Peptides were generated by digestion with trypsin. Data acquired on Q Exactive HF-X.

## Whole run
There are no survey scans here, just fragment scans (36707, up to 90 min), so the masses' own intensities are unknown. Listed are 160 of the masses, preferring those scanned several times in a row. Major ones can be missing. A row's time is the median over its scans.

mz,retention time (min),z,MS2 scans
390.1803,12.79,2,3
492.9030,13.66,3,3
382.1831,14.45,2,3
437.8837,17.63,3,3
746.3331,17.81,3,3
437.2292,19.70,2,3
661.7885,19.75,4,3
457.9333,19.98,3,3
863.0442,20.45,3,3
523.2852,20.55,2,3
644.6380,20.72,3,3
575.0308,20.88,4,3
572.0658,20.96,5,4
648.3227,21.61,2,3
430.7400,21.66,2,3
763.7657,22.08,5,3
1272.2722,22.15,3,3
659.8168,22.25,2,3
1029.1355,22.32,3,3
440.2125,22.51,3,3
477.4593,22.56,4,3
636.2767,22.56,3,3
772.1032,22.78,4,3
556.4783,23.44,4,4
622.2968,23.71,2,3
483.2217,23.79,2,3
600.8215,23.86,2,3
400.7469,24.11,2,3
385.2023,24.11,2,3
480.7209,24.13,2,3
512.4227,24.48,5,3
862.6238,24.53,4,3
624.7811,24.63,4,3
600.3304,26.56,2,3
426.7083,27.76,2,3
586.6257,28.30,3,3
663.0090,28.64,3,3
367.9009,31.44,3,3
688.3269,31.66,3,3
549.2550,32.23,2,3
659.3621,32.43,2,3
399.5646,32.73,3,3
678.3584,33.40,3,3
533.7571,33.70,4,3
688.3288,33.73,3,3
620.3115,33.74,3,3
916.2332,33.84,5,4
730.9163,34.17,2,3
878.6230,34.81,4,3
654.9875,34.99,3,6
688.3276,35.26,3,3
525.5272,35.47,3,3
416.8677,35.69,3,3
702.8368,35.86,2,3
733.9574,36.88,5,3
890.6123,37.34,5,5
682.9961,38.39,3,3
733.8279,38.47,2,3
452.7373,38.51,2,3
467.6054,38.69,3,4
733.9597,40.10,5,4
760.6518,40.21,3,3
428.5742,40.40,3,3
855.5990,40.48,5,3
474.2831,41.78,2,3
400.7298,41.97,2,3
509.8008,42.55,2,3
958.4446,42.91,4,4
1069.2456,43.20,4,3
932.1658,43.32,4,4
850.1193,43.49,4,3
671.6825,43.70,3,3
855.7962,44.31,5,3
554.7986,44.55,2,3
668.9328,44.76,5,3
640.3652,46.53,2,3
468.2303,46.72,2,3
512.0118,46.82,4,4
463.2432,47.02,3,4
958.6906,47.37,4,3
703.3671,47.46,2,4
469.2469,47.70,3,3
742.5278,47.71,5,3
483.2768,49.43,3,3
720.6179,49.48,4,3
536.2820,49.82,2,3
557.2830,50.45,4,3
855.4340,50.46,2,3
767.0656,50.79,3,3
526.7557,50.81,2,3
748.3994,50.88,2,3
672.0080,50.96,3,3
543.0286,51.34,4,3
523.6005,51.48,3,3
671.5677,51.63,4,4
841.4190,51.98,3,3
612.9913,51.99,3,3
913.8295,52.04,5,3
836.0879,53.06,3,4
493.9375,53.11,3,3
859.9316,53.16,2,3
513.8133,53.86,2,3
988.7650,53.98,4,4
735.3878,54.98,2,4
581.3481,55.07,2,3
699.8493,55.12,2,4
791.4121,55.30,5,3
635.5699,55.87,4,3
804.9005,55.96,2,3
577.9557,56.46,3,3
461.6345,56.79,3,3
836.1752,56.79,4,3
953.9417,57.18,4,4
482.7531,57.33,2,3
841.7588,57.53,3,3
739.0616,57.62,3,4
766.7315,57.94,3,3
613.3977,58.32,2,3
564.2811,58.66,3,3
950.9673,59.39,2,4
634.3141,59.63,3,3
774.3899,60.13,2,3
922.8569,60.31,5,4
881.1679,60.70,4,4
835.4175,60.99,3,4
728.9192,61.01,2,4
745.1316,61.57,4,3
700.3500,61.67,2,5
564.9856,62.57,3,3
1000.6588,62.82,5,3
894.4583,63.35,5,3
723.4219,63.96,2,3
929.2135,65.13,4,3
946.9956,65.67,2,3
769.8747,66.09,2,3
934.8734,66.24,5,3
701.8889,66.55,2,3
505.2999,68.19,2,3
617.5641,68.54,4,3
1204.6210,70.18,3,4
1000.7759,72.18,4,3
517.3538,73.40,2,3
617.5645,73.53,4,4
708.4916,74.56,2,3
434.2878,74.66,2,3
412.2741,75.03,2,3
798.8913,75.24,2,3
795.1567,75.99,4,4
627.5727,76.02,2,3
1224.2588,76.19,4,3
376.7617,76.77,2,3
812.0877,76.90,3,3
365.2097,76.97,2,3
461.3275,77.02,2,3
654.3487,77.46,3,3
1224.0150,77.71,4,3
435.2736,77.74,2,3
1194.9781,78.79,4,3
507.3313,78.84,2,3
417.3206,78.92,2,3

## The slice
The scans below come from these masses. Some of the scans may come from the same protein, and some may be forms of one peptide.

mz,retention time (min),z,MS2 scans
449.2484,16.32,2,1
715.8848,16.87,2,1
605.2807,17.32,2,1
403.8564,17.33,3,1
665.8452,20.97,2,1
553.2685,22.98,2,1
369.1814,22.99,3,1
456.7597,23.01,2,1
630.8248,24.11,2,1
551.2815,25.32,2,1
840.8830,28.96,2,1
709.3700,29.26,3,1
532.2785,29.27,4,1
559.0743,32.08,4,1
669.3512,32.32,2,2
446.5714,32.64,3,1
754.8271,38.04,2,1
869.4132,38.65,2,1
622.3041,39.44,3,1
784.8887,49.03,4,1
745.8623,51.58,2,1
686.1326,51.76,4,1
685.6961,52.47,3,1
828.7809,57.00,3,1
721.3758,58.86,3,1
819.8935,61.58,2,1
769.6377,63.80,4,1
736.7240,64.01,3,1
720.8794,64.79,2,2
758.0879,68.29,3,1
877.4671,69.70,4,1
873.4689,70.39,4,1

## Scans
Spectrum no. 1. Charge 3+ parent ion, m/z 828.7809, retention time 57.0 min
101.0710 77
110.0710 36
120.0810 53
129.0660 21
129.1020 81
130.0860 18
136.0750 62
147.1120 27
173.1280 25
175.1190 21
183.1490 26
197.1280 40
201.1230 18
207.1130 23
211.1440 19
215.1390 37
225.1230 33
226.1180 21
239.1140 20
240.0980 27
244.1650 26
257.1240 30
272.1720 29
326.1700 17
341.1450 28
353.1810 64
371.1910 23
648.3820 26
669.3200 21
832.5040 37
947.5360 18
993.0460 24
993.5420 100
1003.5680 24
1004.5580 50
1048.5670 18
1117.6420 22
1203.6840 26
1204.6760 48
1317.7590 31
Marked peaks:
mz,ion
175.1190,y1 +R
272.1720,y2 +P
648.3820,y5 +FTK
832.5040,y7 +AL
947.5360,y8 +N(deam)
1004.5580,y9 +G
1117.6420,y10 +L
1204.6760,y11 +S
1317.7590,y12 +L
993.5420,y18++
371.1910,b3 +ELQ
1048.5670,y19-H2O++
225.1230,b2-H2O
353.1810,b3-H2O
215.1390,a2
173.1280,internal-SL-CO
201.1230,internal-SL
226.1180,internal-QP
257.1240,internal-QQ
341.1450,internal-PQD
669.3200,internal-PQDSLQ
101.0710,imm. Q
120.0810,imm. F
Candidate peptides:
  ELQQPQDSLQLSLGN(deam)ALFTKPR [90%]

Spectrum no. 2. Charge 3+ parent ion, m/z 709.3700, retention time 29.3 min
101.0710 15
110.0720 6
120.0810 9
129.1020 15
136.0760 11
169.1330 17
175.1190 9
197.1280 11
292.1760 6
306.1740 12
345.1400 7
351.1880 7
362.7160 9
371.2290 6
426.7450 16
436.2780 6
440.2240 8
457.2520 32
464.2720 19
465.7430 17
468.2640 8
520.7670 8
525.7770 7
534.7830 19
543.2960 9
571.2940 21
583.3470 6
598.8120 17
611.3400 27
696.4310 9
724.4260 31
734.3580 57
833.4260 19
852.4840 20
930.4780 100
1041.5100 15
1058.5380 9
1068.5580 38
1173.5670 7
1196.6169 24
Marked peaks:
mz,ion
175.1190,y1 +R
457.2520,y4 +PGQ
571.2940,y5 +N
734.3580,y6 +Y
833.4260,y7 +V
930.4780,y8 +P
465.7430,y8++
1058.5380,y9 +Q
1173.5670,y10 +D
351.1880,b3 +RGH
464.2720,b4 +L
611.3400,b5 +F
306.1740,b5++
724.4260,b6 +L
362.7160,b6++
852.4840,b7 +Q
426.7450,b7++
1068.5580,b9 +TD
534.7830,b9++
1196.6169,b10 +Q
598.8120,b10++
440.2240,y4-NH3
1041.5100,y9-NH3
468.2640,b8-H2O++
525.7770,b9-H2O++
436.2780,a4
583.3470,a5
696.4310,a6
169.1330,internal-PV-CO
197.1280,internal-PV
345.1400,internal-QTD
101.0710,imm. Q
110.0720,imm. H
120.0810,imm. F
136.0760,imm. Y
Candidate peptides:
  RGHLFLQTDQPVYNPGQR [99%]

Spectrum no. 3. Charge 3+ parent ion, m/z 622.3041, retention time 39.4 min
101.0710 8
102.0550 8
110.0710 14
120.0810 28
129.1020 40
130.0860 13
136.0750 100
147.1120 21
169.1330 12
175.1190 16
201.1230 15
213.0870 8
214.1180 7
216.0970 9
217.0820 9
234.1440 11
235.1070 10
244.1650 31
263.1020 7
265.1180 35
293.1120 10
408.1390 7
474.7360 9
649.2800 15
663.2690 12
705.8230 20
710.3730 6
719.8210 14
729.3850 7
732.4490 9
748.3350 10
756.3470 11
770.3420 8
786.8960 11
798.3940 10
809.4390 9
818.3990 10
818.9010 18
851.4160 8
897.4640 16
Marked peaks:
mz,ion
147.1120,y1 +K
234.1440,y2 +S
710.3730,y6
809.4390,y7 +V
729.3850,y13++
786.8960,y14++ +D
851.4160,y15++ +E
293.1120,b2 +YE
408.1390,b3 +D
129.1020,y1-H2O
130.0860,y1-NH3
265.1180,a2
235.1070,internal-FS
263.1020,internal-DF
102.0550,imm. E
120.0810,imm. F
136.0750,imm. Y
Candidate peptides:
  YEDFATSNKVDLTFSK [90%]

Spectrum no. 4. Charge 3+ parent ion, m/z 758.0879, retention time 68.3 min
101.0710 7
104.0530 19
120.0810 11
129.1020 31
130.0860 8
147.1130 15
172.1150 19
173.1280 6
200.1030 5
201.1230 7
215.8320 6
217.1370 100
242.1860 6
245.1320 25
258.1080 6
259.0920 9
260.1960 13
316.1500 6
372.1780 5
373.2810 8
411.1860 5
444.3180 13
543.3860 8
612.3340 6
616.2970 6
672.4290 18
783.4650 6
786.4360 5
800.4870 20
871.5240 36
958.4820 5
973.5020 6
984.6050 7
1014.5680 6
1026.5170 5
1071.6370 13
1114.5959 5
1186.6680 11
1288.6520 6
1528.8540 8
Marked peaks:
mz,ion
147.1130,y1 +K
260.1960,y2 +L
373.2810,y3 +L
444.3180,y4 +A
543.3860,y5 +V
672.4290,y6 +E
800.4870,y7 +Q
871.5240,y8 +A
984.6050,y9 +L
1071.6370,y10 +S
1186.6680,y11 +D
1528.8540,y14 +TQL
1014.5680,y18++
245.1320,b2 +ML
616.2970,b5 +EEL
973.5020,b8 +KTQ
1288.6520,b11 +LDS
129.1020,y1-H2O
130.0860,y1-NH3
242.1860,y2-H2O
783.4650,y7-NH3
217.1370,a2
173.1280,internal-SL-CO
200.1030,internal-AQ
201.1230,internal-SL
258.1080,internal-QE
259.0920,internal-EE
316.1500,internal-LDS
372.1780,internal-LEE
101.0710,imm. Q
104.0530,imm. M
Candidate peptides:
  MLEELKTQLDSLAQEVALLK [99%]

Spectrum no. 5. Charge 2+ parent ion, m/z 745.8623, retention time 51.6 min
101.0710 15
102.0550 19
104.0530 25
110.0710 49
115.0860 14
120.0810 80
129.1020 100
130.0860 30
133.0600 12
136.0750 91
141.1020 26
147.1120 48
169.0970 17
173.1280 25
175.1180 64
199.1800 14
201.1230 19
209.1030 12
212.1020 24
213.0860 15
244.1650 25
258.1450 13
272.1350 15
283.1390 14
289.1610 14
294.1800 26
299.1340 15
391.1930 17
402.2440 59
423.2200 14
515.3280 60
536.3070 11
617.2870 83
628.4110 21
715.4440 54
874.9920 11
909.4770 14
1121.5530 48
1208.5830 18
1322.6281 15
Marked peaks:
mz,ion
147.1120,y1 +K
294.1800,y2 +F
423.2200,y3 +E
536.3070,y4 +I
909.4770,y7 +MLE
1121.5530,y9 +PD
1208.5830,y10 +S
1322.6281,y11 +N
169.0970,b2 +AP
283.1390,b3 +N
129.1020,y1-H2O
130.0860,y1-NH3
141.1020,a2
299.1340,internal-PNS
102.0550,imm. E
104.0530,imm. M
120.0810,imm. F
Candidate peptides:
  APNSPDMLEIEFK [99%]

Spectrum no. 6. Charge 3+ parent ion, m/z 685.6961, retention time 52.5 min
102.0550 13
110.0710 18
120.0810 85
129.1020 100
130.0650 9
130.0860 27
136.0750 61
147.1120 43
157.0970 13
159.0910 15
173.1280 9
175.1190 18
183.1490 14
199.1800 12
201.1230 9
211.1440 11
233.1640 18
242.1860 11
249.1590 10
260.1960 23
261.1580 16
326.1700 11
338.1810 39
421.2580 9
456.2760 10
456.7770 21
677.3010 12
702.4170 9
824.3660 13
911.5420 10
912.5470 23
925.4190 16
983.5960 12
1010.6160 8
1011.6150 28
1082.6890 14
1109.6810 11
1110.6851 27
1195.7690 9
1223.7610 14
Marked peaks:
mz,ion
175.1190,y1 +R
338.1810,y2 +Y
677.3010,y5 +SHD
824.3660,y6 +F
925.4190,y7 +T
261.1580,b2 +FL
702.4170,b6
912.5470,b8 +PL
456.7770,b8++
983.5960,b9 +A
233.1640,a2
183.1490,internal-PL-CO
211.1440,internal-PL
242.1860,internal-LK
102.0550,imm. E
110.0710,imm. H
120.0810,imm. F
136.0750,imm. Y
Candidate peptides:
  FLLKAEPLAFTFSHDYR [99%]

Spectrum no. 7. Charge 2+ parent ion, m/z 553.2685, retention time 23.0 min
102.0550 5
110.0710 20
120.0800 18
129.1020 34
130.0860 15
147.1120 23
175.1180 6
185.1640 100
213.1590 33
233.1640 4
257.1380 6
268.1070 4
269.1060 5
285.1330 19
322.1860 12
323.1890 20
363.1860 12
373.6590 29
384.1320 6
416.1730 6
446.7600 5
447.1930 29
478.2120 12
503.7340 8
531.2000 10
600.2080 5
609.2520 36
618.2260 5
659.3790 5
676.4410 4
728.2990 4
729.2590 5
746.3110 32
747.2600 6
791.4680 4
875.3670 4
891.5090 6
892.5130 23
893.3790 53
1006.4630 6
Marked peaks:
mz,ion
147.1120,y1 +K
363.1860,y3 +SE
478.2120,y4 +D
609.2520,y5 +M
746.3110,y6 +H
373.6590,y6++
893.3790,y7 +F
447.1930,y7++
1006.4630,y8 +I
503.7340,y8++
213.1590,b2 +VI
129.1020,y1-H2O
130.0860,y1-NH3
728.2990,y6-H2O
875.3670,y7-H2O
185.1640,a2
257.1380,internal-FH-CO
269.1060,internal-HM
285.1330,internal-FH
384.1320,internal-HMD
416.1730,internal-FHM
531.2000,internal-FHMD
102.0550,imm. E
110.0710,imm. H
120.0800,imm. F
Candidate peptides:
  VIFHMDSEK [99%]

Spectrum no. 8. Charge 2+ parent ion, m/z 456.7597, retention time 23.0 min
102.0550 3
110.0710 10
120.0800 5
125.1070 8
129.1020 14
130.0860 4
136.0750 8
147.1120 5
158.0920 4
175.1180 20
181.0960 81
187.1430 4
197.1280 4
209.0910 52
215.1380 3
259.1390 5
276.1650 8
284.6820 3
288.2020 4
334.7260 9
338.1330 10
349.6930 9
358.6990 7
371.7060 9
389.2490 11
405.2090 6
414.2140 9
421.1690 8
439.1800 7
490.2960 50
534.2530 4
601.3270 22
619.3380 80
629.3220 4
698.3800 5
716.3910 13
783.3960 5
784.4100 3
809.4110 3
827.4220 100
Marked peaks:
mz,ion
175.1180,y1 +R
276.1650,y2 +T
389.2490,y3 +L
490.2960,y4 +T
619.3380,y5 +E
716.3910,y6 +P
358.6990,y6++
197.1280,b2 +LT(-h2o)
158.0920,y1-NH3
259.1390,y2-NH3
601.3270,y5-H2O
698.3800,y6-H2O
349.6930,y6-H2O++
405.2090,b4-H2O
102.0550,imm. E
Candidate peptides:
  LT(-h2o)PETLTR [85%]

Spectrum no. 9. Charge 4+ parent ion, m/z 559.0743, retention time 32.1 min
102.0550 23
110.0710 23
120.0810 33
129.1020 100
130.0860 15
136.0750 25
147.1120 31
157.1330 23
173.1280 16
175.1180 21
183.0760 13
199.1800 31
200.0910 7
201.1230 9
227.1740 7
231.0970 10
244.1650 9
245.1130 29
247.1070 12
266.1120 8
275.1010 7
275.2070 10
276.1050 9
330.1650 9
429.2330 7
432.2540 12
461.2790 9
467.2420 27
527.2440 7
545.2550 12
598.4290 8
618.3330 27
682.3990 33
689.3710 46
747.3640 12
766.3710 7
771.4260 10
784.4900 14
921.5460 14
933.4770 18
Marked peaks:
mz,ion
147.1120,y1 +K
275.2070,y2 +K
598.4290,y5 +PII
784.4900,y7 +GE
921.5460,y8 +H
461.2790,y8++
682.3990,y12++
227.1740,b2 +LI
771.4260,b7
129.1020,y1-H2O
130.0860,y1-NH3
199.1800,a2
330.1650,internal-ETV
429.2330,internal-VTEV
102.0550,imm. E
110.0710,imm. H
Candidate peptides:
  LIKEGETVTEVIHGEPIIKK [90%]

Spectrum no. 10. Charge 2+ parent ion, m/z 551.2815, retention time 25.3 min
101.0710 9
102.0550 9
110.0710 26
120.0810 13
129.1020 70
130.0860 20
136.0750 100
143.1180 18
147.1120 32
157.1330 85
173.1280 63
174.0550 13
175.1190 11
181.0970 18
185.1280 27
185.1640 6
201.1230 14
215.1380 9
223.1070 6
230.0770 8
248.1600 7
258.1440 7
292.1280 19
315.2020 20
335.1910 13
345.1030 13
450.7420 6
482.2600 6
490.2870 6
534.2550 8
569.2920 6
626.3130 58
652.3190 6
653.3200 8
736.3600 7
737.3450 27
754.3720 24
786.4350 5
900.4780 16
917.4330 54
Marked peaks:
mz,ion
147.1120,y1 +K
248.1600,y2 +T
335.1910,y3 +S
482.2600,y4 +F
569.2920,y5 +S
626.3130,y6 +G
754.3720,y7 +Q
917.4330,y8 +Y
185.1280,b2 +AI
129.1020,y1-H2O
130.0860,y1-NH3
736.3600,y7-H2O
737.3450,y7-NH3
157.1330,a2
292.1280,internal-YQ
101.0710,imm. Q
120.0810,imm. F
136.0750,imm. Y
Candidate peptides:
  AIYQGSFSTK [99%]

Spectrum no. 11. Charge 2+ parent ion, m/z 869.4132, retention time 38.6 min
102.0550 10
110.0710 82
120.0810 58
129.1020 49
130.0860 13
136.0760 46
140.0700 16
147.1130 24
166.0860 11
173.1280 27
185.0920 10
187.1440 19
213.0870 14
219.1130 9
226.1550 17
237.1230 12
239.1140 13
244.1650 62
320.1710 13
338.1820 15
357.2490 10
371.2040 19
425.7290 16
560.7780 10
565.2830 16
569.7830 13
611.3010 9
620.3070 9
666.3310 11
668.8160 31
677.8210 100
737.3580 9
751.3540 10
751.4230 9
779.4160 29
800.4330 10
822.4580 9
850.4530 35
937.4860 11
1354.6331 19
Marked peaks:
mz,ion
166.0860,y1 +F
237.1230,y2 +A
371.2040,b3 +RVD
565.2830,b5 +GH
666.3310,b6 +T
779.4160,b7 +L
850.4530,b8 +A
425.7290,b8++
937.4860,b9 +S
569.7830,b11++ +SN
620.3070,b12++ +T
1354.6331,b13 +D
677.8210,b13++
751.3540,b14++ +F
219.1130,y2-H2O
560.7780,b11-H2O++
611.3010,b12-H2O++
668.8160,b13-H2O++
751.4230,a7
822.4580,a8
239.1140,internal-HT
110.0710,imm. H
120.0810,imm. F
Candidate peptides:
  RVDGHTLASSNTDFAF [99%]

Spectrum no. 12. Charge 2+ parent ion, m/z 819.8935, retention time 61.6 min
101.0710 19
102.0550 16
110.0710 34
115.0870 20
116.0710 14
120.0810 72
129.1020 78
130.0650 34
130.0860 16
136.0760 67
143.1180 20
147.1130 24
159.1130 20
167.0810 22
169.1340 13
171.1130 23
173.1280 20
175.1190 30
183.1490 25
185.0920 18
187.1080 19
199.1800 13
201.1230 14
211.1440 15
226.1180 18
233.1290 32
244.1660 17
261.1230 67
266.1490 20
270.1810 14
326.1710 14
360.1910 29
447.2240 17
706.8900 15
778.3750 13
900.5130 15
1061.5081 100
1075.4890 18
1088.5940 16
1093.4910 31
Marked peaks:
mz,ion
175.1190,y1 +R
778.3750,y6
1093.4910,y8 +PW(diox)
187.1080,b2 +VS
447.2240,b4 +PY
1075.4890,y8-H2O
266.1490,b3-H2O
159.1130,a2
360.1910,internal-PYV
102.0550,imm. E
136.0760,imm. Y
Candidate peptides:
  VSPYVPW(diox)IEETMR [30%]

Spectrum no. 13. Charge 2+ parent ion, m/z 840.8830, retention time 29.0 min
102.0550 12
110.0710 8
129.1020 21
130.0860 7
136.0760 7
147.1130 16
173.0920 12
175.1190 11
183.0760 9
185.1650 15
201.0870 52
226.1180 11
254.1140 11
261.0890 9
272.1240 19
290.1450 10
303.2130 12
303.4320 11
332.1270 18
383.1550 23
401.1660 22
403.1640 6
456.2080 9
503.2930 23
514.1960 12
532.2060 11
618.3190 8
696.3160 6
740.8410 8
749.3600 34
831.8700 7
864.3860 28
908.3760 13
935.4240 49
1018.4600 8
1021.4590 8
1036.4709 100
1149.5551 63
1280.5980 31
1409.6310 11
Marked peaks:
mz,ion
147.1130,y1 +K
303.2130,y2 +R
503.2930,y4 +AE
618.3190,y5 +D
749.3600,y6 +M
864.3860,y7 +D
935.4240,y8 +A
1036.4709,y9 +T
1149.5551,y10 +L
1280.5980,y11 +M
1409.6310,y12 +E
740.8410,y13++ +A
201.0870,b2 +EA
272.1240,b3 +A
401.1660,b4 +E
532.2060,b5 +M
129.1020,y1-H2O
130.0860,y1-NH3
1018.4600,y9-H2O
696.3160,y12-H2O++
183.0760,b2-H2O
254.1140,b3-H2O
383.1550,b4-H2O
514.1960,b5-H2O
102.0550,a1
173.0920,a2
831.8700,parent-H2O++
261.0890,internal-EM
332.1270,internal-AEM
403.1640,internal-AAEM
Candidate peptides:
  EAAEMLTADMDAERK [99%]

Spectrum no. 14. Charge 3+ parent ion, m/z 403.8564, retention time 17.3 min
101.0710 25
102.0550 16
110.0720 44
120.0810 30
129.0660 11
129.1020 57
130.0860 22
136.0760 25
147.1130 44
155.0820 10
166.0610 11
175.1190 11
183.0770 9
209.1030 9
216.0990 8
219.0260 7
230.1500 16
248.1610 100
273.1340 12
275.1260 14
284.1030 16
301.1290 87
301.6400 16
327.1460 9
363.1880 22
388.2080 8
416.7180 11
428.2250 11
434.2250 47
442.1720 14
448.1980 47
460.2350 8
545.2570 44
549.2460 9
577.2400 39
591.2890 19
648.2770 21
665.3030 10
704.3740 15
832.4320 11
Marked peaks:
mz,ion
147.1130,y1 +K
248.1610,y2 +T
363.1880,y3 +D
434.2250,y4 +A
301.1290,b2 +YH
448.1980,b3 +F
577.2400,b4 +E
648.2770,b5 +A
129.1020,y1-H2O
130.0860,y1-NH3
230.1500,y2-H2O
209.1030,y4-NH3++
545.2570,y5-NH3
273.1340,a2
549.2460,a4
101.0710,imm. Q
102.0550,imm. E
110.0720,imm. H
120.0810,imm. F
136.0760,imm. Y
Candidate peptides:
  YHFEAQADTK [99%]

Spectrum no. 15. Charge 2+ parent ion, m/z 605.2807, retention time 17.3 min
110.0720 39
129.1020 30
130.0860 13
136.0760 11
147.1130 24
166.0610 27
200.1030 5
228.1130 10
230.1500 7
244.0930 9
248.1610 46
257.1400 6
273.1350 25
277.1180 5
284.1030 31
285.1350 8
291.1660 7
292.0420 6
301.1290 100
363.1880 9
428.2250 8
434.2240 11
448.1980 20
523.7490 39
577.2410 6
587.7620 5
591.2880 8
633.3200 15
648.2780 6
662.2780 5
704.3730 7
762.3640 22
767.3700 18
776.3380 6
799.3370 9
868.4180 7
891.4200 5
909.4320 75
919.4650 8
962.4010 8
Same neutral mass as scan 14, in a different charge state and at about the same time. Recurring here: scan 14's b2, b3, b4, b5, y1, y2, y3 and y4.
Marked peaks:
mz,ion
147.1130,y1 +K
248.1610,y2 +T
363.1880,y3 +D
434.2240,y4 +A
633.3200,y6 +AQ
762.3640,y7 +E
909.4320,y8 +F
523.7490,y9++ +H
301.1290,b2 +YH
448.1980,b3 +F
577.2410,b4 +E
648.2780,b5 +A
776.3380,b6 +Q
962.4010,b8 +AD
129.1020,y1-H2O
130.0860,y1-NH3
230.1500,y2-H2O
891.4200,y8-H2O
273.1350,a2
200.1030,internal-AQ
257.1400,internal-HF-CO
277.1180,internal-FE
285.1350,internal-HF
110.0720,imm. H
136.0760,imm. Y
Candidate peptides:
  YHFEAQADTK [99%]

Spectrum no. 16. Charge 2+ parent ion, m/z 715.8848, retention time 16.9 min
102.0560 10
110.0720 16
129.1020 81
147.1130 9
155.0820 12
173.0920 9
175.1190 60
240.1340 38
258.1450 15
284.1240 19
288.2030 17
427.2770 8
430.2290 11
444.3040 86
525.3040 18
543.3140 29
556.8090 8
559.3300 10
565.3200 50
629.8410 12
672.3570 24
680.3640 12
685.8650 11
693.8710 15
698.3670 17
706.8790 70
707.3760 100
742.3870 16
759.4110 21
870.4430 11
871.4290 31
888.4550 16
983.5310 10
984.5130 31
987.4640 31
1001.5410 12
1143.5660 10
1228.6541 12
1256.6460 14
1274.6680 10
Marked peaks:
mz,ion
175.1190,y1 +R
288.2030,y2 +L
444.3040,y3 +R
559.3300,y4 +D
759.4110,y6 +AE
888.4550,y7 +E
1001.5410,y8 +L
565.3200,y9++ +K
629.8410,y10++ +E
680.3640,y11++ +T
173.0920,b2 +AT
430.2290,b4 +EK
543.3140,b5 +L
672.3570,b6 +E
987.4640,b9 +AED
1143.5660,b10 +R
1256.6460,b11 +L
427.2770,y3-NH3
742.3870,y6-NH3
870.4430,y7-H2O
871.4290,y7-NH3
983.5310,y8-H2O
984.5130,y8-NH3
556.8090,y9-NH3++
155.0820,b2-H2O
284.1240,b3-H2O
525.3040,b5-H2O
1228.6541,a11
706.8790,parent-H2O++
707.3760,parent-NH3++
240.1340,internal-EK-H2O
258.1450,internal-EK
102.0560,imm. E
Candidate peptides:
  ATEKLEAEDRLR [99%]

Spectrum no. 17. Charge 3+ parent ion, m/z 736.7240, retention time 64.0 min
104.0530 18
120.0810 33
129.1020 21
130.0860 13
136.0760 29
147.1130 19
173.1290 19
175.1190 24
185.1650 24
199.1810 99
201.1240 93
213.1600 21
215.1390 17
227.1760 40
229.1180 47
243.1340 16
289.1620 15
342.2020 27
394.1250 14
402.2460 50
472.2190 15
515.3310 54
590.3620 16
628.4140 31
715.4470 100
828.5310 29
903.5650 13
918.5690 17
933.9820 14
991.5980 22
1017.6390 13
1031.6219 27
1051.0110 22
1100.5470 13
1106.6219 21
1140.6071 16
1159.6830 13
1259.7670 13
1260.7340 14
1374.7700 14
Marked peaks:
mz,ion
147.1130,y1 +K
590.3620,y5
903.5650,y8 +SLL
1031.6219,y10 +GA
1159.6830,y11 +Q
1260.7340,y12 +T
1374.7700,y13 +N
933.9820,y17++
229.1180,b2 +DL
342.2020,b3 +L
129.1020,y1-H2O
130.0860,y1-NH3
201.1240,a2
394.1250,internal-DDY
136.0760,imm. Y
Candidate peptides:
  DLLDDYVNTQGASLLSLSRK [90%]

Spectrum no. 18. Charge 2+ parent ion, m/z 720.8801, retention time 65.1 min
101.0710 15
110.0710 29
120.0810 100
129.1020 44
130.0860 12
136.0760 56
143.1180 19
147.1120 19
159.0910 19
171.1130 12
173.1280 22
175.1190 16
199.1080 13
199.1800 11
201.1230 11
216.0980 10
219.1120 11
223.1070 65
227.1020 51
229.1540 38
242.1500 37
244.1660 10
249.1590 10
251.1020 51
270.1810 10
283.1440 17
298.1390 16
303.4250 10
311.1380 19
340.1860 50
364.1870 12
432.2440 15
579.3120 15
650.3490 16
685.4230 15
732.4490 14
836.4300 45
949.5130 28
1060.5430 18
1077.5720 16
Marked peaks:
mz,ion
147.1120,y1 +K
432.2440,y4 +DAV
579.3120,y5 +F
650.3490,y6 +A
836.4300,y7 +W
949.5130,y8 +L
1077.5720,y9 +Q
251.1020,b2 +SY
364.1870,b3 +I
129.1020,y1-H2O
130.0860,y1-NH3
229.1540,y2-NH3
1060.5430,y9-NH3
223.1070,a2
143.1180,internal-AV-CO
171.1130,internal-AV
219.1120,internal-AF
242.1500,internal-IQ
101.0710,imm. Q
120.0810,imm. F
136.0760,imm. Y
159.0910,imm. W
Candidate peptides:
  SYIQLWAFDAVK [99%]

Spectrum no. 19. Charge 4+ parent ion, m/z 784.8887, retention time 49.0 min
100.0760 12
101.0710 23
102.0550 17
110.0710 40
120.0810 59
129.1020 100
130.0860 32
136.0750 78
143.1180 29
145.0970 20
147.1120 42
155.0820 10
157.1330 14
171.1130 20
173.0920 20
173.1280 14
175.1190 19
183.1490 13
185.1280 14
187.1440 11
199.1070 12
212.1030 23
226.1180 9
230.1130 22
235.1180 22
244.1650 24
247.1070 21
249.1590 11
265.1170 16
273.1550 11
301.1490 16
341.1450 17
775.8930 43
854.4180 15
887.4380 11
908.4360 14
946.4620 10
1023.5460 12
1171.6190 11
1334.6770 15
Marked peaks:
mz,ion
147.1120,y1 +K
908.4360,y22+++
173.0920,b2 +AT
230.1130,b3 +G
301.1490,b4 +A
129.1020,y1-H2O
130.0860,y1-NH3
155.0820,b2-H2O
212.1030,b3-H2O
145.0970,a2
273.1550,a4
101.0710,imm. Q
102.0550,imm. E
110.0710,imm. H
136.0750,imm. Y
Candidate peptides:
  ATGALYDYVNKYHQEYM(ox)GLDLKDATLK [60%]

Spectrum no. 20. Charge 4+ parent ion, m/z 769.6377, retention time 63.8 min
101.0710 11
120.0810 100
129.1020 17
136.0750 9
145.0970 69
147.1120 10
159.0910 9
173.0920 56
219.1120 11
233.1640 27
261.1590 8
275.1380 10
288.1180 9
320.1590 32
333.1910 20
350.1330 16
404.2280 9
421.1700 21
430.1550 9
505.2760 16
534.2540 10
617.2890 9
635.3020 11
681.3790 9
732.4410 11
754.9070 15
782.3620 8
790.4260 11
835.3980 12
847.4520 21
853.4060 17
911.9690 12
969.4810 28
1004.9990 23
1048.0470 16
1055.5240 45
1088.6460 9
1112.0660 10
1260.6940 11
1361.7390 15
Marked peaks:
mz,ion
147.1120,y1 +K
333.1910,y2 +W
404.2280,y3 +A
505.2760,y4 +T
732.4410,y6 +KV
1088.6460,y9 +IKD
1260.6940,y11 +GD
1361.7390,y12 +T
681.3790,y12++
754.9070,y13++ +F
790.4260,y14++ +A
911.9690,y16++ +EN
969.4810,y17++ +D
1004.9990,y18++ +A
1055.5240,y19++ +T
1112.0660,y20++ +I
173.0920,b2 +TA
320.1590,b3 +F
635.3020,b6 +ISD
853.4060,b8 +FA
129.1020,y1-H2O
617.2890,b6-H2O
835.3980,b8-H2O
145.0970,a2
219.1120,internal-AF
233.1640,internal-FI-CO
261.1590,internal-FI
288.1180,internal-TAD
350.1330,internal-SDF
421.1700,internal-SDFA
430.1550,internal-ADEN
120.0810,imm. F
159.0910,imm. W
Candidate peptides:
  TAFISDFAITADENAFTGDIKDKVTAWK [99%]

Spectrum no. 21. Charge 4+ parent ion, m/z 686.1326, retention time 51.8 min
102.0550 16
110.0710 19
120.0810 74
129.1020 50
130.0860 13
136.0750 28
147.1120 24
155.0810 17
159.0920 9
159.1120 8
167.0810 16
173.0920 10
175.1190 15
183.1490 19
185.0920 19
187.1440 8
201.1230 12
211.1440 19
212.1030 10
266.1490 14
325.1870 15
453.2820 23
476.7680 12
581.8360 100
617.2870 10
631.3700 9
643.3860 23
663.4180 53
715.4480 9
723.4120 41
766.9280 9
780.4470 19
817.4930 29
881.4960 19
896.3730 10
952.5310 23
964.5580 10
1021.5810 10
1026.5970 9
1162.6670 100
Marked peaks:
mz,ion
175.1190,y1 +R
643.3860,y6
780.4470,y7 +H
881.4960,y8 +T
952.5310,y9 +A
476.7680,y9++
1162.6670,y11 +PI
581.8360,y11++
631.3700,y12++ +V
723.4120,y14++ +PS
766.9280,y15++ +S
453.2820,b4
663.4180,b6 +PL
817.4930,b8 +PG
964.5580,b9 +F
1021.5810,b10 +G
155.0810,internal-PG
167.0810,internal-SP-H2O
173.0920,internal-AT
183.1490,internal-IP-CO
185.0920,internal-SP
211.1440,internal-IP
212.1030,internal-PN
325.1870,internal-PNI
110.0710,imm. H
120.0810,imm. F
Candidate peptides:
  KPNIPLPGFGTSSPSVPIATHGQLLGR [99%]

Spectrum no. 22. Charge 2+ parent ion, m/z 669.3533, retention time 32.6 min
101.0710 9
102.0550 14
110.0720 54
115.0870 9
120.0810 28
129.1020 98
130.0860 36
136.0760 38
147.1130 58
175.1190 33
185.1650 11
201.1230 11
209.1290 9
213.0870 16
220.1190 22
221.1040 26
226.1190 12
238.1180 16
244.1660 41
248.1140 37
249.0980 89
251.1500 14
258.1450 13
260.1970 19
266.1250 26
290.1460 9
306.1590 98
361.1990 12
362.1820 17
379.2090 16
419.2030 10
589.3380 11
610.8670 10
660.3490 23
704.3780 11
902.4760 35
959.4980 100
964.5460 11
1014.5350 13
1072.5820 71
Marked peaks:
mz,ion
175.1190,y1 +R
306.1590,y2 +M
704.3780,y6
902.4760,y8 +PT
959.4980,y9 +G
1072.5820,y10 +L
266.1250,b2 +QH
379.2090,b3 +L
248.1140,b2-H2O
249.0980,b2-NH3
361.1990,b3-H2O
362.1820,b3-NH3
419.2030,b4-NH3
1014.5350,b10-H2O
101.0710,a1
660.3490,parent-H2O++
251.1500,internal-HL
110.0720,imm. H
Candidate peptides:
  QHLGPTGIIDMR [99%]

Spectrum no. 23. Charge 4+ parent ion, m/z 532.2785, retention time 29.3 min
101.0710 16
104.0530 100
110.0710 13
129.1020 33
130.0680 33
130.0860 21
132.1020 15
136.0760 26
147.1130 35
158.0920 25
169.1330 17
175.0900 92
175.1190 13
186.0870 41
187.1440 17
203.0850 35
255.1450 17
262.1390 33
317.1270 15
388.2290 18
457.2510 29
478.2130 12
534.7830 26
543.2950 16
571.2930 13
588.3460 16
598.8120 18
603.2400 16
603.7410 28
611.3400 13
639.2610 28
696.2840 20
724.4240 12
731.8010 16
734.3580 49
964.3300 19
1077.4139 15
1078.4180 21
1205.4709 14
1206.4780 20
Same neutral mass as scan 2, at another charge and at about the same time. The peaks in common include scan 2's b5, b6, b9++, b10++, y1, y4, y5 and y6.
Marked peaks:
mz,ion
175.1190,y1 +R
457.2510,y4 +PGQ
571.2930,y5 +N
734.3580,y6 +Y
611.3400,b5
724.4240,b6 +L
534.7830,b9++ +QTD
598.8120,b10++ +Q
158.0920,y1-NH3
101.0710,imm. Q
110.0710,imm. H
136.0760,imm. Y
Candidate peptides:
  RGHLFLQTDQPVYNPGQR [90%]

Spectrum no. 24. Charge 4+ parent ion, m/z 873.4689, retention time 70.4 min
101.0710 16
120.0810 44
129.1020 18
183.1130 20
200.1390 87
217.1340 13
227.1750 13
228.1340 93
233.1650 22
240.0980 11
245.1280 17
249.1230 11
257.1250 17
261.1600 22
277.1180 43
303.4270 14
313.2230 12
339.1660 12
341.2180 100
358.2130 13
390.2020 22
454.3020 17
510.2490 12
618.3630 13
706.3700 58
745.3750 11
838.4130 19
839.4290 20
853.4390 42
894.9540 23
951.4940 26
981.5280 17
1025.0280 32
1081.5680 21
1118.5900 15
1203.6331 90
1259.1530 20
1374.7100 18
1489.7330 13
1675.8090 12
Marked peaks:
mz,ion
510.2490,y4
706.3700,y6 +PV
853.4390,y7 +F
981.5280,y8 +K
1118.5900,y9 +H
1374.7100,y11 +QQ
1489.7330,y12 +D
745.3750,y12++
1675.8090,y13 +W
838.4130,y13++
894.9540,y14++ +L
951.4940,y15++ +L
1025.0280,y16++ +F
1081.5680,y17++ +L
1203.6331,y19++ +PF
228.1340,b2 +NL
341.2180,b3 +L
454.3020,b4 +L
1259.1530,y20-NH3++
200.1390,a2
313.2230,a3
217.1340,internal-PF-CO
227.1750,internal-LL
233.1650,internal-LF-CO
245.1280,internal-PF
249.1230,internal-FE-CO
257.1250,internal-QQ
261.1600,internal-LF
277.1180,internal-FE
358.2130,internal-PFL
390.2020,internal-LFE
618.3630,internal-PFLFL
101.0710,imm. Q
120.0810,imm. F
Candidate peptides:
  NLLLFEVQQPFLFLLWDQQHKFPVFMGR [99%]

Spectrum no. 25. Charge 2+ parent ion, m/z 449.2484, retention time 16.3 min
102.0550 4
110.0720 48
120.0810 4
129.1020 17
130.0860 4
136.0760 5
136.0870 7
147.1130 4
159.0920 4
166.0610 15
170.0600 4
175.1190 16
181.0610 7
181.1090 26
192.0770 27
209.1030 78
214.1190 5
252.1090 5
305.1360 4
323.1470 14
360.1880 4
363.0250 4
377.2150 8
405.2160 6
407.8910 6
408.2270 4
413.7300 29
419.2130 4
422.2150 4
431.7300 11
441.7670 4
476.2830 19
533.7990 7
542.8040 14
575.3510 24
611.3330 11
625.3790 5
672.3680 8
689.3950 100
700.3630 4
Marked peaks:
mz,ion
175.1190,y1 +R
377.2150,y3 +TT
476.2830,y4 +V
575.3510,y5 +V
689.3950,y6 +N
413.7300,y7++ +H
209.1030,b2 +AH
323.1470,b3 +N
422.2150,b4 +V
360.1880,y3-NH3
672.3680,y6-NH3
405.2160,y7-NH3++
305.1360,b3-H2O
181.1090,a2
214.1190,internal-NV
252.1090,internal-HN
110.0720,imm. H
Candidate peptides:
  AHNVVTTR [99%]

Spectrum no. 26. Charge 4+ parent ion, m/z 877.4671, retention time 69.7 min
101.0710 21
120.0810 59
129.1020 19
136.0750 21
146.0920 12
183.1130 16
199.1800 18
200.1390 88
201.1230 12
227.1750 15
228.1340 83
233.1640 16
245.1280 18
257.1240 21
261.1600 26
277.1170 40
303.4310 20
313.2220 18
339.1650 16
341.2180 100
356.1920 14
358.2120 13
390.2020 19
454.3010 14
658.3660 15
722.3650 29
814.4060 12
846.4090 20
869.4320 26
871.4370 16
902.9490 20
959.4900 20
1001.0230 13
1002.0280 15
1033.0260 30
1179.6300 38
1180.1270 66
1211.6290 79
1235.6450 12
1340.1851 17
Against scan 24, this peptide measures about 15.99 Da heavier. The peaks in common include scan 24's b2, b3 and b4. Moved by the same mass, divided by the ion's charge: scan 24's y6 to 722.3650, y7 to 869.4320, y13++ to 846.4090, y14++ to 902.9490, y15++ to 959.4900.
Marked peaks:
mz,ion
722.3650,y6
869.4320,y7 +F
846.4090,y13++
902.9490,y14++ +L
959.4900,y15++ +L
1033.0260,y16++ +F
1211.6290,y19++ +PFL
228.1340,b2 +NL
341.2180,b3 +L
454.3010,b4 +L
658.3660,y6-CH4SO
814.4060,y13-CH4SO++
1001.0230,y16-CH4SO++
1179.6300,y19-CH4SO++
200.1390,a2
313.2220,a3
199.1800,internal-LL-CO
227.1750,internal-LL
233.1640,internal-LF-CO
245.1280,internal-PF
257.1240,internal-QQ
261.1600,internal-LF
277.1170,internal-FE
356.1920,internal-VQQ
358.2120,internal-PFL
390.2020,internal-LFE
101.0710,imm. Q
120.0810,imm. F
1180.1270,y19-CH4SO++ isotope
Candidate peptides:
  NLLLFEVQQPFLFLLWDQQHKFPVFM(ox)GR [90%]

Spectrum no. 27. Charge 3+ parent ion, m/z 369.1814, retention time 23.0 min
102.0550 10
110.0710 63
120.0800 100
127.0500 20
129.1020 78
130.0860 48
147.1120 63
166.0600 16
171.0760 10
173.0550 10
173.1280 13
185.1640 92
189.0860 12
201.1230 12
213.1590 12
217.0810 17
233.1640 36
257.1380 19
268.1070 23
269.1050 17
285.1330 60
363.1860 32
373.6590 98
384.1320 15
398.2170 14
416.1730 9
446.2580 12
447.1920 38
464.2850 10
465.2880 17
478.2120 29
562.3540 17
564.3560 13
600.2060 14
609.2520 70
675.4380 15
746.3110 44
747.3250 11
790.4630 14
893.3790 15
Same neutral mass as scan 7, at another charge and at about the same time. The peaks in common include scan 7's y1, y3, y4, y5, y6, y6++, y7 and y7++.
Marked peaks:
mz,ion
147.1120,y1 +K
363.1860,y3 +SE
478.2120,y4 +D
609.2520,y5 +M
746.3110,y6 +H
373.6590,y6++
893.3790,y7 +F
447.1920,y7++
213.1590,b2 +VI
129.1020,y1-H2O
130.0860,y1-NH3
185.1640,a2
189.0860,internal-SE-CO
217.0810,internal-SE
257.1380,internal-FH-CO
269.1050,internal-HM
285.1330,internal-FH
384.1320,internal-HMD
398.2170,internal-IFH
416.1730,internal-FHM
102.0550,imm. E
110.0710,imm. H
120.0800,imm. F
Candidate peptides:
  VIFHMDSEK [99%]

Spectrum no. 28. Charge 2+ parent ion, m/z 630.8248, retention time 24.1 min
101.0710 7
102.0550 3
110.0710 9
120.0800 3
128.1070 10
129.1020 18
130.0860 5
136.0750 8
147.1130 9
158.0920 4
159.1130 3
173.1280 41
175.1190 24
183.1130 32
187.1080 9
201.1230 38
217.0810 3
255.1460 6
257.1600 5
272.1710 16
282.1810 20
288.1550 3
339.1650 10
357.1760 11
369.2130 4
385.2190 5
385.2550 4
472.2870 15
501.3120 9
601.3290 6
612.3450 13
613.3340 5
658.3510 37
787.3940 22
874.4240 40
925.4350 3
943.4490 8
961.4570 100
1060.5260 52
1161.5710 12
Marked peaks:
mz,ion
175.1190,y1 +R
272.1710,y2 +P
385.2550,y3 +L
472.2870,y4 +S
601.3290,y5 +E
658.3510,y6 +G
787.3940,y7 +E
874.4240,y8 +S
961.4570,y9 +S
1060.5260,y10 +V
1161.5710,y11 +T
201.1230,b2 +VT
158.0920,y1-NH3
255.1460,y2-NH3
943.4490,y9-H2O
183.1130,b2-H2O
282.1810,b3-H2O
369.2130,b4-H2O
173.1280,a2
159.1130,internal-VS-CO
187.1080,internal-VS
217.0810,internal-SE
288.1550,internal-TVS
102.0550,imm. E
Candidate peptides:
  VTVSSEGESLPR [99%]

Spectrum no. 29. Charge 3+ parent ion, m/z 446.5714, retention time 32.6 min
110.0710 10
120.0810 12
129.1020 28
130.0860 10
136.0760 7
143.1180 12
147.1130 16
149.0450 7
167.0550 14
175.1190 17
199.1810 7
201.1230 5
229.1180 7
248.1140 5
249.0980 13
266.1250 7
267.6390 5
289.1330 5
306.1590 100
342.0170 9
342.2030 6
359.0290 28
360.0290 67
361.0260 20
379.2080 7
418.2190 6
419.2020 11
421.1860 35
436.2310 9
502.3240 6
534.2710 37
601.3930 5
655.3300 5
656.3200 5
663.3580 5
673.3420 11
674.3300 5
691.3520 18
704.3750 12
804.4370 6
Same neutral mass as scan 22, at another charge and at about the same time. Recurring here: scan 22's b2, b3, y1, y2 and y6.
Marked peaks:
mz,ion
175.1190,y1 +R
306.1590,y2 +M
421.1860,y3 +D
534.2710,y4 +I
267.6390,y4++
704.3750,y6 +GI
266.1250,b2 +QH
379.2080,b3 +L
436.2310,b4 +G
691.3520,b7 +PTG
804.4370,b8 +I
289.1330,y2-NH3
248.1140,b2-H2O
249.0980,b2-NH3
418.2190,b4-H2O
419.2020,b4-NH3
673.3420,b7-H2O
674.3300,b7-NH3
663.3580,a7
201.1230,internal-ID-CO
229.1180,internal-ID
342.2030,internal-IID
110.0710,imm. H
Candidate peptides:
  QHLGPTGIIDMR [99%]

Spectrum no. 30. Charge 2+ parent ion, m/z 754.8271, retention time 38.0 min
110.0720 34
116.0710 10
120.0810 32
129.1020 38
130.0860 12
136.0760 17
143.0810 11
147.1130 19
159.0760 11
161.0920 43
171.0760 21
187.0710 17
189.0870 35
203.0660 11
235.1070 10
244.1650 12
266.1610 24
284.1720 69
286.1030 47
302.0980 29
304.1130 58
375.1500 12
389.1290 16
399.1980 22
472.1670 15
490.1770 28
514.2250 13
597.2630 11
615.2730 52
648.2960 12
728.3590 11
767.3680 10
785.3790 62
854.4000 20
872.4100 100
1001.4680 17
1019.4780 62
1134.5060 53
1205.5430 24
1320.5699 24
Marked peaks:
mz,ion
147.1130,y1 +K
284.1720,y2 +H
399.1980,y3 +D
514.2250,y4 +D
615.2730,y5 +T
728.3590,y6 +I
785.3790,y7 +G
872.4100,y8 +S
1019.4780,y9 +F
1134.5060,y10 +D
1205.5430,y11 +A
1320.5699,y12 +D
189.0870,b2 +TS
304.1130,b3 +D
375.1500,b4 +A
490.1770,b5 +D
129.1020,y1-H2O
130.0860,y1-NH3
266.1610,y2-H2O
597.2630,y5-H2O
767.3680,y7-H2O
854.4000,y8-H2O
1001.4680,y9-H2O
171.0760,b2-H2O
286.1030,b3-H2O
472.1670,b5-H2O
161.0920,a2
159.0760,internal-DA-CO
187.0710,internal-DA
203.0660,internal-SD
235.1070,internal-FS
302.0980,internal-DAD
389.1290,internal-SDAD
110.0720,imm. H
120.0810,imm. F
Candidate peptides:
  TSDADFSGITDDHK [99%]

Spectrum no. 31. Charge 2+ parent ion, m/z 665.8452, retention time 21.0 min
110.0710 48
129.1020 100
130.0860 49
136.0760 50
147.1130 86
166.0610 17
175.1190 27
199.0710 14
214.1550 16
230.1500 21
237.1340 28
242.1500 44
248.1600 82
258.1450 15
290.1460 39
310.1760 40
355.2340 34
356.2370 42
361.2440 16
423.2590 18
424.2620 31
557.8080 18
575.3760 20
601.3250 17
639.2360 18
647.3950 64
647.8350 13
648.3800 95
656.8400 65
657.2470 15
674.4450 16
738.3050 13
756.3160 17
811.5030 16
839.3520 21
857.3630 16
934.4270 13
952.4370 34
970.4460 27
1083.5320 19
Marked peaks:
mz,ion
147.1130,y1 +K
248.1600,y2 +T
361.2440,y3 +I
575.3760,y5 +TL
674.4450,y6 +V
811.5030,y7 +H
557.8080,y10++ +STD
601.3250,y11++ +S
657.2470,b6
756.3160,b7 +V
857.3630,b8 +T
970.4460,b9 +L
1083.5320,b10 +I
129.1020,y1-H2O
130.0860,y1-NH3
230.1500,y2-H2O
199.0710,b2-H2O
639.2360,b6-H2O
738.3050,b7-H2O
839.3520,b8-H2O
952.4370,b9-H2O
656.8400,parent-H2O++
237.1340,internal-HV
110.0710,imm. H
Candidate peptides:
  ESSTDHVTLITK [99%]

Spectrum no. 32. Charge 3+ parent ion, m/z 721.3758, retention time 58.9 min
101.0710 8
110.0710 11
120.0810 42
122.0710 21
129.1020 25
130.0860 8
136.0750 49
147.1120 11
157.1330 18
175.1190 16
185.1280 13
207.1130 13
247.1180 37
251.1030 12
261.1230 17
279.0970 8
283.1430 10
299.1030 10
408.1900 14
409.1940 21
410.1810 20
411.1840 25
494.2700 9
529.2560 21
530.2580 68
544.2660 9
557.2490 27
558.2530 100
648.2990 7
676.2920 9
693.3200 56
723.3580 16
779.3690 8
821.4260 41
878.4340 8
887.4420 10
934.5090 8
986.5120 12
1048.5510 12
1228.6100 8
Marked peaks:
mz,ion
175.1190,y1 +R
494.2700,y4 +GYV
821.4260,y7 +VNN
934.5090,y8 +L
1048.5510,y9 +N
185.1280,b2 +LA
887.4420,b8
986.5120,b9 +V
1228.6100,b11 +QN
157.1330,a2
101.0710,imm. Q
110.0710,imm. H
136.0750,imm. Y
Candidate peptides:
  LAGYMHTLVQNLVNNGYVR [90%]

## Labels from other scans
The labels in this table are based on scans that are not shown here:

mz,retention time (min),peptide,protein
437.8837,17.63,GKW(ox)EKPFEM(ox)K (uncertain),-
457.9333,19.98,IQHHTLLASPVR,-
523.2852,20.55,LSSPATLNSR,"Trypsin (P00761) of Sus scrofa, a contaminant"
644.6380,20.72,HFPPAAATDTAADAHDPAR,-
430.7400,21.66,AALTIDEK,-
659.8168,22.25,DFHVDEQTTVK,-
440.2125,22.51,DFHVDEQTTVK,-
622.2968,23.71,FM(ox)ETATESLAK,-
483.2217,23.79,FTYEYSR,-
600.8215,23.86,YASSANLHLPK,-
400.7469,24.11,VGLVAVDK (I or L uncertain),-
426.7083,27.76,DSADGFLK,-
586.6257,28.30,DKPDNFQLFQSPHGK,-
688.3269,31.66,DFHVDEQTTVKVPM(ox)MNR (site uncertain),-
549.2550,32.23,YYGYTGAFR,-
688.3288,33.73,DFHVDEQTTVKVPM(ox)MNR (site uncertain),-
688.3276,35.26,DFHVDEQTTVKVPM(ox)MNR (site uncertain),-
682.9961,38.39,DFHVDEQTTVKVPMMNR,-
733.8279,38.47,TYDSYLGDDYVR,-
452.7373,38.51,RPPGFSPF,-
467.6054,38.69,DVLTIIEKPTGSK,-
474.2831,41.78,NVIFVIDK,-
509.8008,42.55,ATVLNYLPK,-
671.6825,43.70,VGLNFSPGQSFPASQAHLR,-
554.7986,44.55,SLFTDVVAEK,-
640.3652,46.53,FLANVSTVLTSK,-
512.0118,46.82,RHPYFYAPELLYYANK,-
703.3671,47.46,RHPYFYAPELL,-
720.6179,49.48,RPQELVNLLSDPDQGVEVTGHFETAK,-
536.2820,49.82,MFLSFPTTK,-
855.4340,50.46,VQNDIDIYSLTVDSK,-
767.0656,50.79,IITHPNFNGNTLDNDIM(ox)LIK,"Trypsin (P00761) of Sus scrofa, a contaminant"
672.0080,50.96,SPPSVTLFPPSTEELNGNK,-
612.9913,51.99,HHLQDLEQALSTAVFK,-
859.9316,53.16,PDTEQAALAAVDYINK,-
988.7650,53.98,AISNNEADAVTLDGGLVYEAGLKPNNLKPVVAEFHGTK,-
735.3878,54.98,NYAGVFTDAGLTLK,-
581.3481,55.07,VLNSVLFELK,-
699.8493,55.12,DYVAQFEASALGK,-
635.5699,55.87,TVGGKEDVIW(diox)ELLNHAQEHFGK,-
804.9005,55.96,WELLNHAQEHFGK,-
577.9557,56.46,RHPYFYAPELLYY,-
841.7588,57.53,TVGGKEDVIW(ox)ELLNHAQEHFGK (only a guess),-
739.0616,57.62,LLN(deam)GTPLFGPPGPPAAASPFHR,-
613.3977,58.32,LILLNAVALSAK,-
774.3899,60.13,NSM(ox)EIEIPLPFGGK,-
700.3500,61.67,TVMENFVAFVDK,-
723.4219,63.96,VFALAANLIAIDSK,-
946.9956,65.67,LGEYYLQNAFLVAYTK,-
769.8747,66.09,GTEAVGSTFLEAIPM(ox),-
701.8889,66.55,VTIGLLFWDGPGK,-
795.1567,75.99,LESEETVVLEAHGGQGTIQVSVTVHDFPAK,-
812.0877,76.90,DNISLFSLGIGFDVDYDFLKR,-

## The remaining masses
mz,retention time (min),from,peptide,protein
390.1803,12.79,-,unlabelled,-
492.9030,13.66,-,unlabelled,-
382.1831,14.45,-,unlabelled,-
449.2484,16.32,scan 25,AHNVVTTR,-
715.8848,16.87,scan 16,ATEKLEAEDRLR,-
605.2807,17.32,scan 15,YHFEAQADTK,-
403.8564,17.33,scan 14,YHFEAQADTK,-
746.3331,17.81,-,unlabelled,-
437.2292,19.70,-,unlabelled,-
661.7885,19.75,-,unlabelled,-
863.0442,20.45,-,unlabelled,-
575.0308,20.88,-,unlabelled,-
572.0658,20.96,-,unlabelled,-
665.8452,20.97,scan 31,ESSTDHVTLITK,-
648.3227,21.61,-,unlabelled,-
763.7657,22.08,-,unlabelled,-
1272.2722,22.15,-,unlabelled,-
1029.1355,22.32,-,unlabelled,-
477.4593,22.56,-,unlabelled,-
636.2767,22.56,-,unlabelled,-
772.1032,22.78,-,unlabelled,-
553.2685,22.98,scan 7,VIFHMDSEK,-
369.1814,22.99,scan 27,VIFHMDSEK,-
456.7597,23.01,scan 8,LT(-h2o)PETLTR,-
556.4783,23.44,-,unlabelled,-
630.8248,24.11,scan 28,VTVSSEGESLPR,-
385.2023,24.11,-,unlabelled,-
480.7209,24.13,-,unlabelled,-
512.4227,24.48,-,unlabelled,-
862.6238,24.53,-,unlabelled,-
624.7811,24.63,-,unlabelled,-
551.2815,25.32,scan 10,AIYQGSFSTK,-
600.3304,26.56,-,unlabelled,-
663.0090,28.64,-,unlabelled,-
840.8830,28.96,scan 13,EAAEMLTADMDAERK,-
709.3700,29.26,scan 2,RGHLFLQTDQPVYNPGQR,-
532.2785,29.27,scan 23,RGHLFLQTDQPVYNPGQR,-
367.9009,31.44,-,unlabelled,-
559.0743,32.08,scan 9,LIKEGETVTEVIHGEPIIKK,-
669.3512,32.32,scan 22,QHLGPTGIIDMR,-
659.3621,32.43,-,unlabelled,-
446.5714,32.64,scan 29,QHLGPTGIIDMR,-
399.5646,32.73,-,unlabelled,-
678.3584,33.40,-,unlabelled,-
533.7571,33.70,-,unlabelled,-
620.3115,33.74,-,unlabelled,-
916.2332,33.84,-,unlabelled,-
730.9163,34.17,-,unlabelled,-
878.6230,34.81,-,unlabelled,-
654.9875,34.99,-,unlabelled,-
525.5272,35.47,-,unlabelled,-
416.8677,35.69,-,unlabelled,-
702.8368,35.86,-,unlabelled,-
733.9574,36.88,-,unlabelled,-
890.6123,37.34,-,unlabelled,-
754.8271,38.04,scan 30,TSDADFSGITDDHK,-
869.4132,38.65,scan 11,RVDGHTLASSNTDFAF,-
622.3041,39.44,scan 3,YEDFATSNKVDLTFSK,-
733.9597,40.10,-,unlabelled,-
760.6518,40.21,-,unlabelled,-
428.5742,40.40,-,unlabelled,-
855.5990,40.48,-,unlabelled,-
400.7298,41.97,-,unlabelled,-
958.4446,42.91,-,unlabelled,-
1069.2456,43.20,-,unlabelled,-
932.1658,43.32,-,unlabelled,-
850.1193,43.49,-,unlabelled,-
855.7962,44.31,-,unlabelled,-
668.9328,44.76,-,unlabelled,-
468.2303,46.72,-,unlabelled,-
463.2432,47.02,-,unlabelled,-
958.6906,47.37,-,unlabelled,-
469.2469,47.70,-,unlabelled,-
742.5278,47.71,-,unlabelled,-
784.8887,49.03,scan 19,ATGALYDYVNKYHQEYM(ox)GLDLKDATLK (uncertain),-
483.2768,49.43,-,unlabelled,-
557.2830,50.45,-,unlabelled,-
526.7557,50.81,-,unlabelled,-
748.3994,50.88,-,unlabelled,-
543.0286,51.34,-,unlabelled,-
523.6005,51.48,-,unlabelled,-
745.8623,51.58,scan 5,APNSPDMLEIEFK,-
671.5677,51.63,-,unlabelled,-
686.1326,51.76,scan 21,KPNIPLPGFGTSSPSVPIATHGQLLGR,-
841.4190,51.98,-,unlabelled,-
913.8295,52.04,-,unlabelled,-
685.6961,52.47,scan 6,FLLKAEPLAFTFSHDYR,-
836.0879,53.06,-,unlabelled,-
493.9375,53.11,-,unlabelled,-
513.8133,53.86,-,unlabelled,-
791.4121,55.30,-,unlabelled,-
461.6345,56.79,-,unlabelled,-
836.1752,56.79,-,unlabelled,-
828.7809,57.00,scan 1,ELQQPQDSLQLSLGN(deam)ALFTKPR,-
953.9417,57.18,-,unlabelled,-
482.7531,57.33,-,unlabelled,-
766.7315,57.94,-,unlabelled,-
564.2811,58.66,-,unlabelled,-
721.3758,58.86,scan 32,LAGYMHTLVQNLVNNGYVR,-
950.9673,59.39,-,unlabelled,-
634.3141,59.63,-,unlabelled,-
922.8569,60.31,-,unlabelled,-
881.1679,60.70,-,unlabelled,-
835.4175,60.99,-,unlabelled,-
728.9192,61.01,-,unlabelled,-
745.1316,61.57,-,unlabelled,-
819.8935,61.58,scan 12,VSPYVPW(diox)IEETMR (only a guess),-
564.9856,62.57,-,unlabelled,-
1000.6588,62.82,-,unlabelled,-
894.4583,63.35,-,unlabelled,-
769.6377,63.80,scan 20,TAFISDFAITADENAFTGDIKDKVTAWK,-
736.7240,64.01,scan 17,DLLDDYVNTQGASLLSLSRK,-
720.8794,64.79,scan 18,SYIQLWAFDAVK,-
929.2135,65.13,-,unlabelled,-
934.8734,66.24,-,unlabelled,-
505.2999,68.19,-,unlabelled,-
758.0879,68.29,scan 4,MLEELKTQLDSLAQEVALLK,-
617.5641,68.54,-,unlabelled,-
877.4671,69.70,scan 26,NLLLFEVQQPFLFLLWDQQHKFPVFM(ox)GR,-
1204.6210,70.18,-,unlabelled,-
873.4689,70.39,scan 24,NLLLFEVQQPFLFLLWDQQHKFPVFMGR,-
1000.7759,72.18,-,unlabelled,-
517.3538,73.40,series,"probably an ethoxylated polymer, one of a series with steps of C2H4O",-
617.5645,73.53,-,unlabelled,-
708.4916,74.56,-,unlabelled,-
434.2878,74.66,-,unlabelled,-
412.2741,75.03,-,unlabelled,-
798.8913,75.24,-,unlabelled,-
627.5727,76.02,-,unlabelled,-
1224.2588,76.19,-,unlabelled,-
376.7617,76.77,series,"probably an ethoxylated polymer, one of a series with steps of C2H4O",-
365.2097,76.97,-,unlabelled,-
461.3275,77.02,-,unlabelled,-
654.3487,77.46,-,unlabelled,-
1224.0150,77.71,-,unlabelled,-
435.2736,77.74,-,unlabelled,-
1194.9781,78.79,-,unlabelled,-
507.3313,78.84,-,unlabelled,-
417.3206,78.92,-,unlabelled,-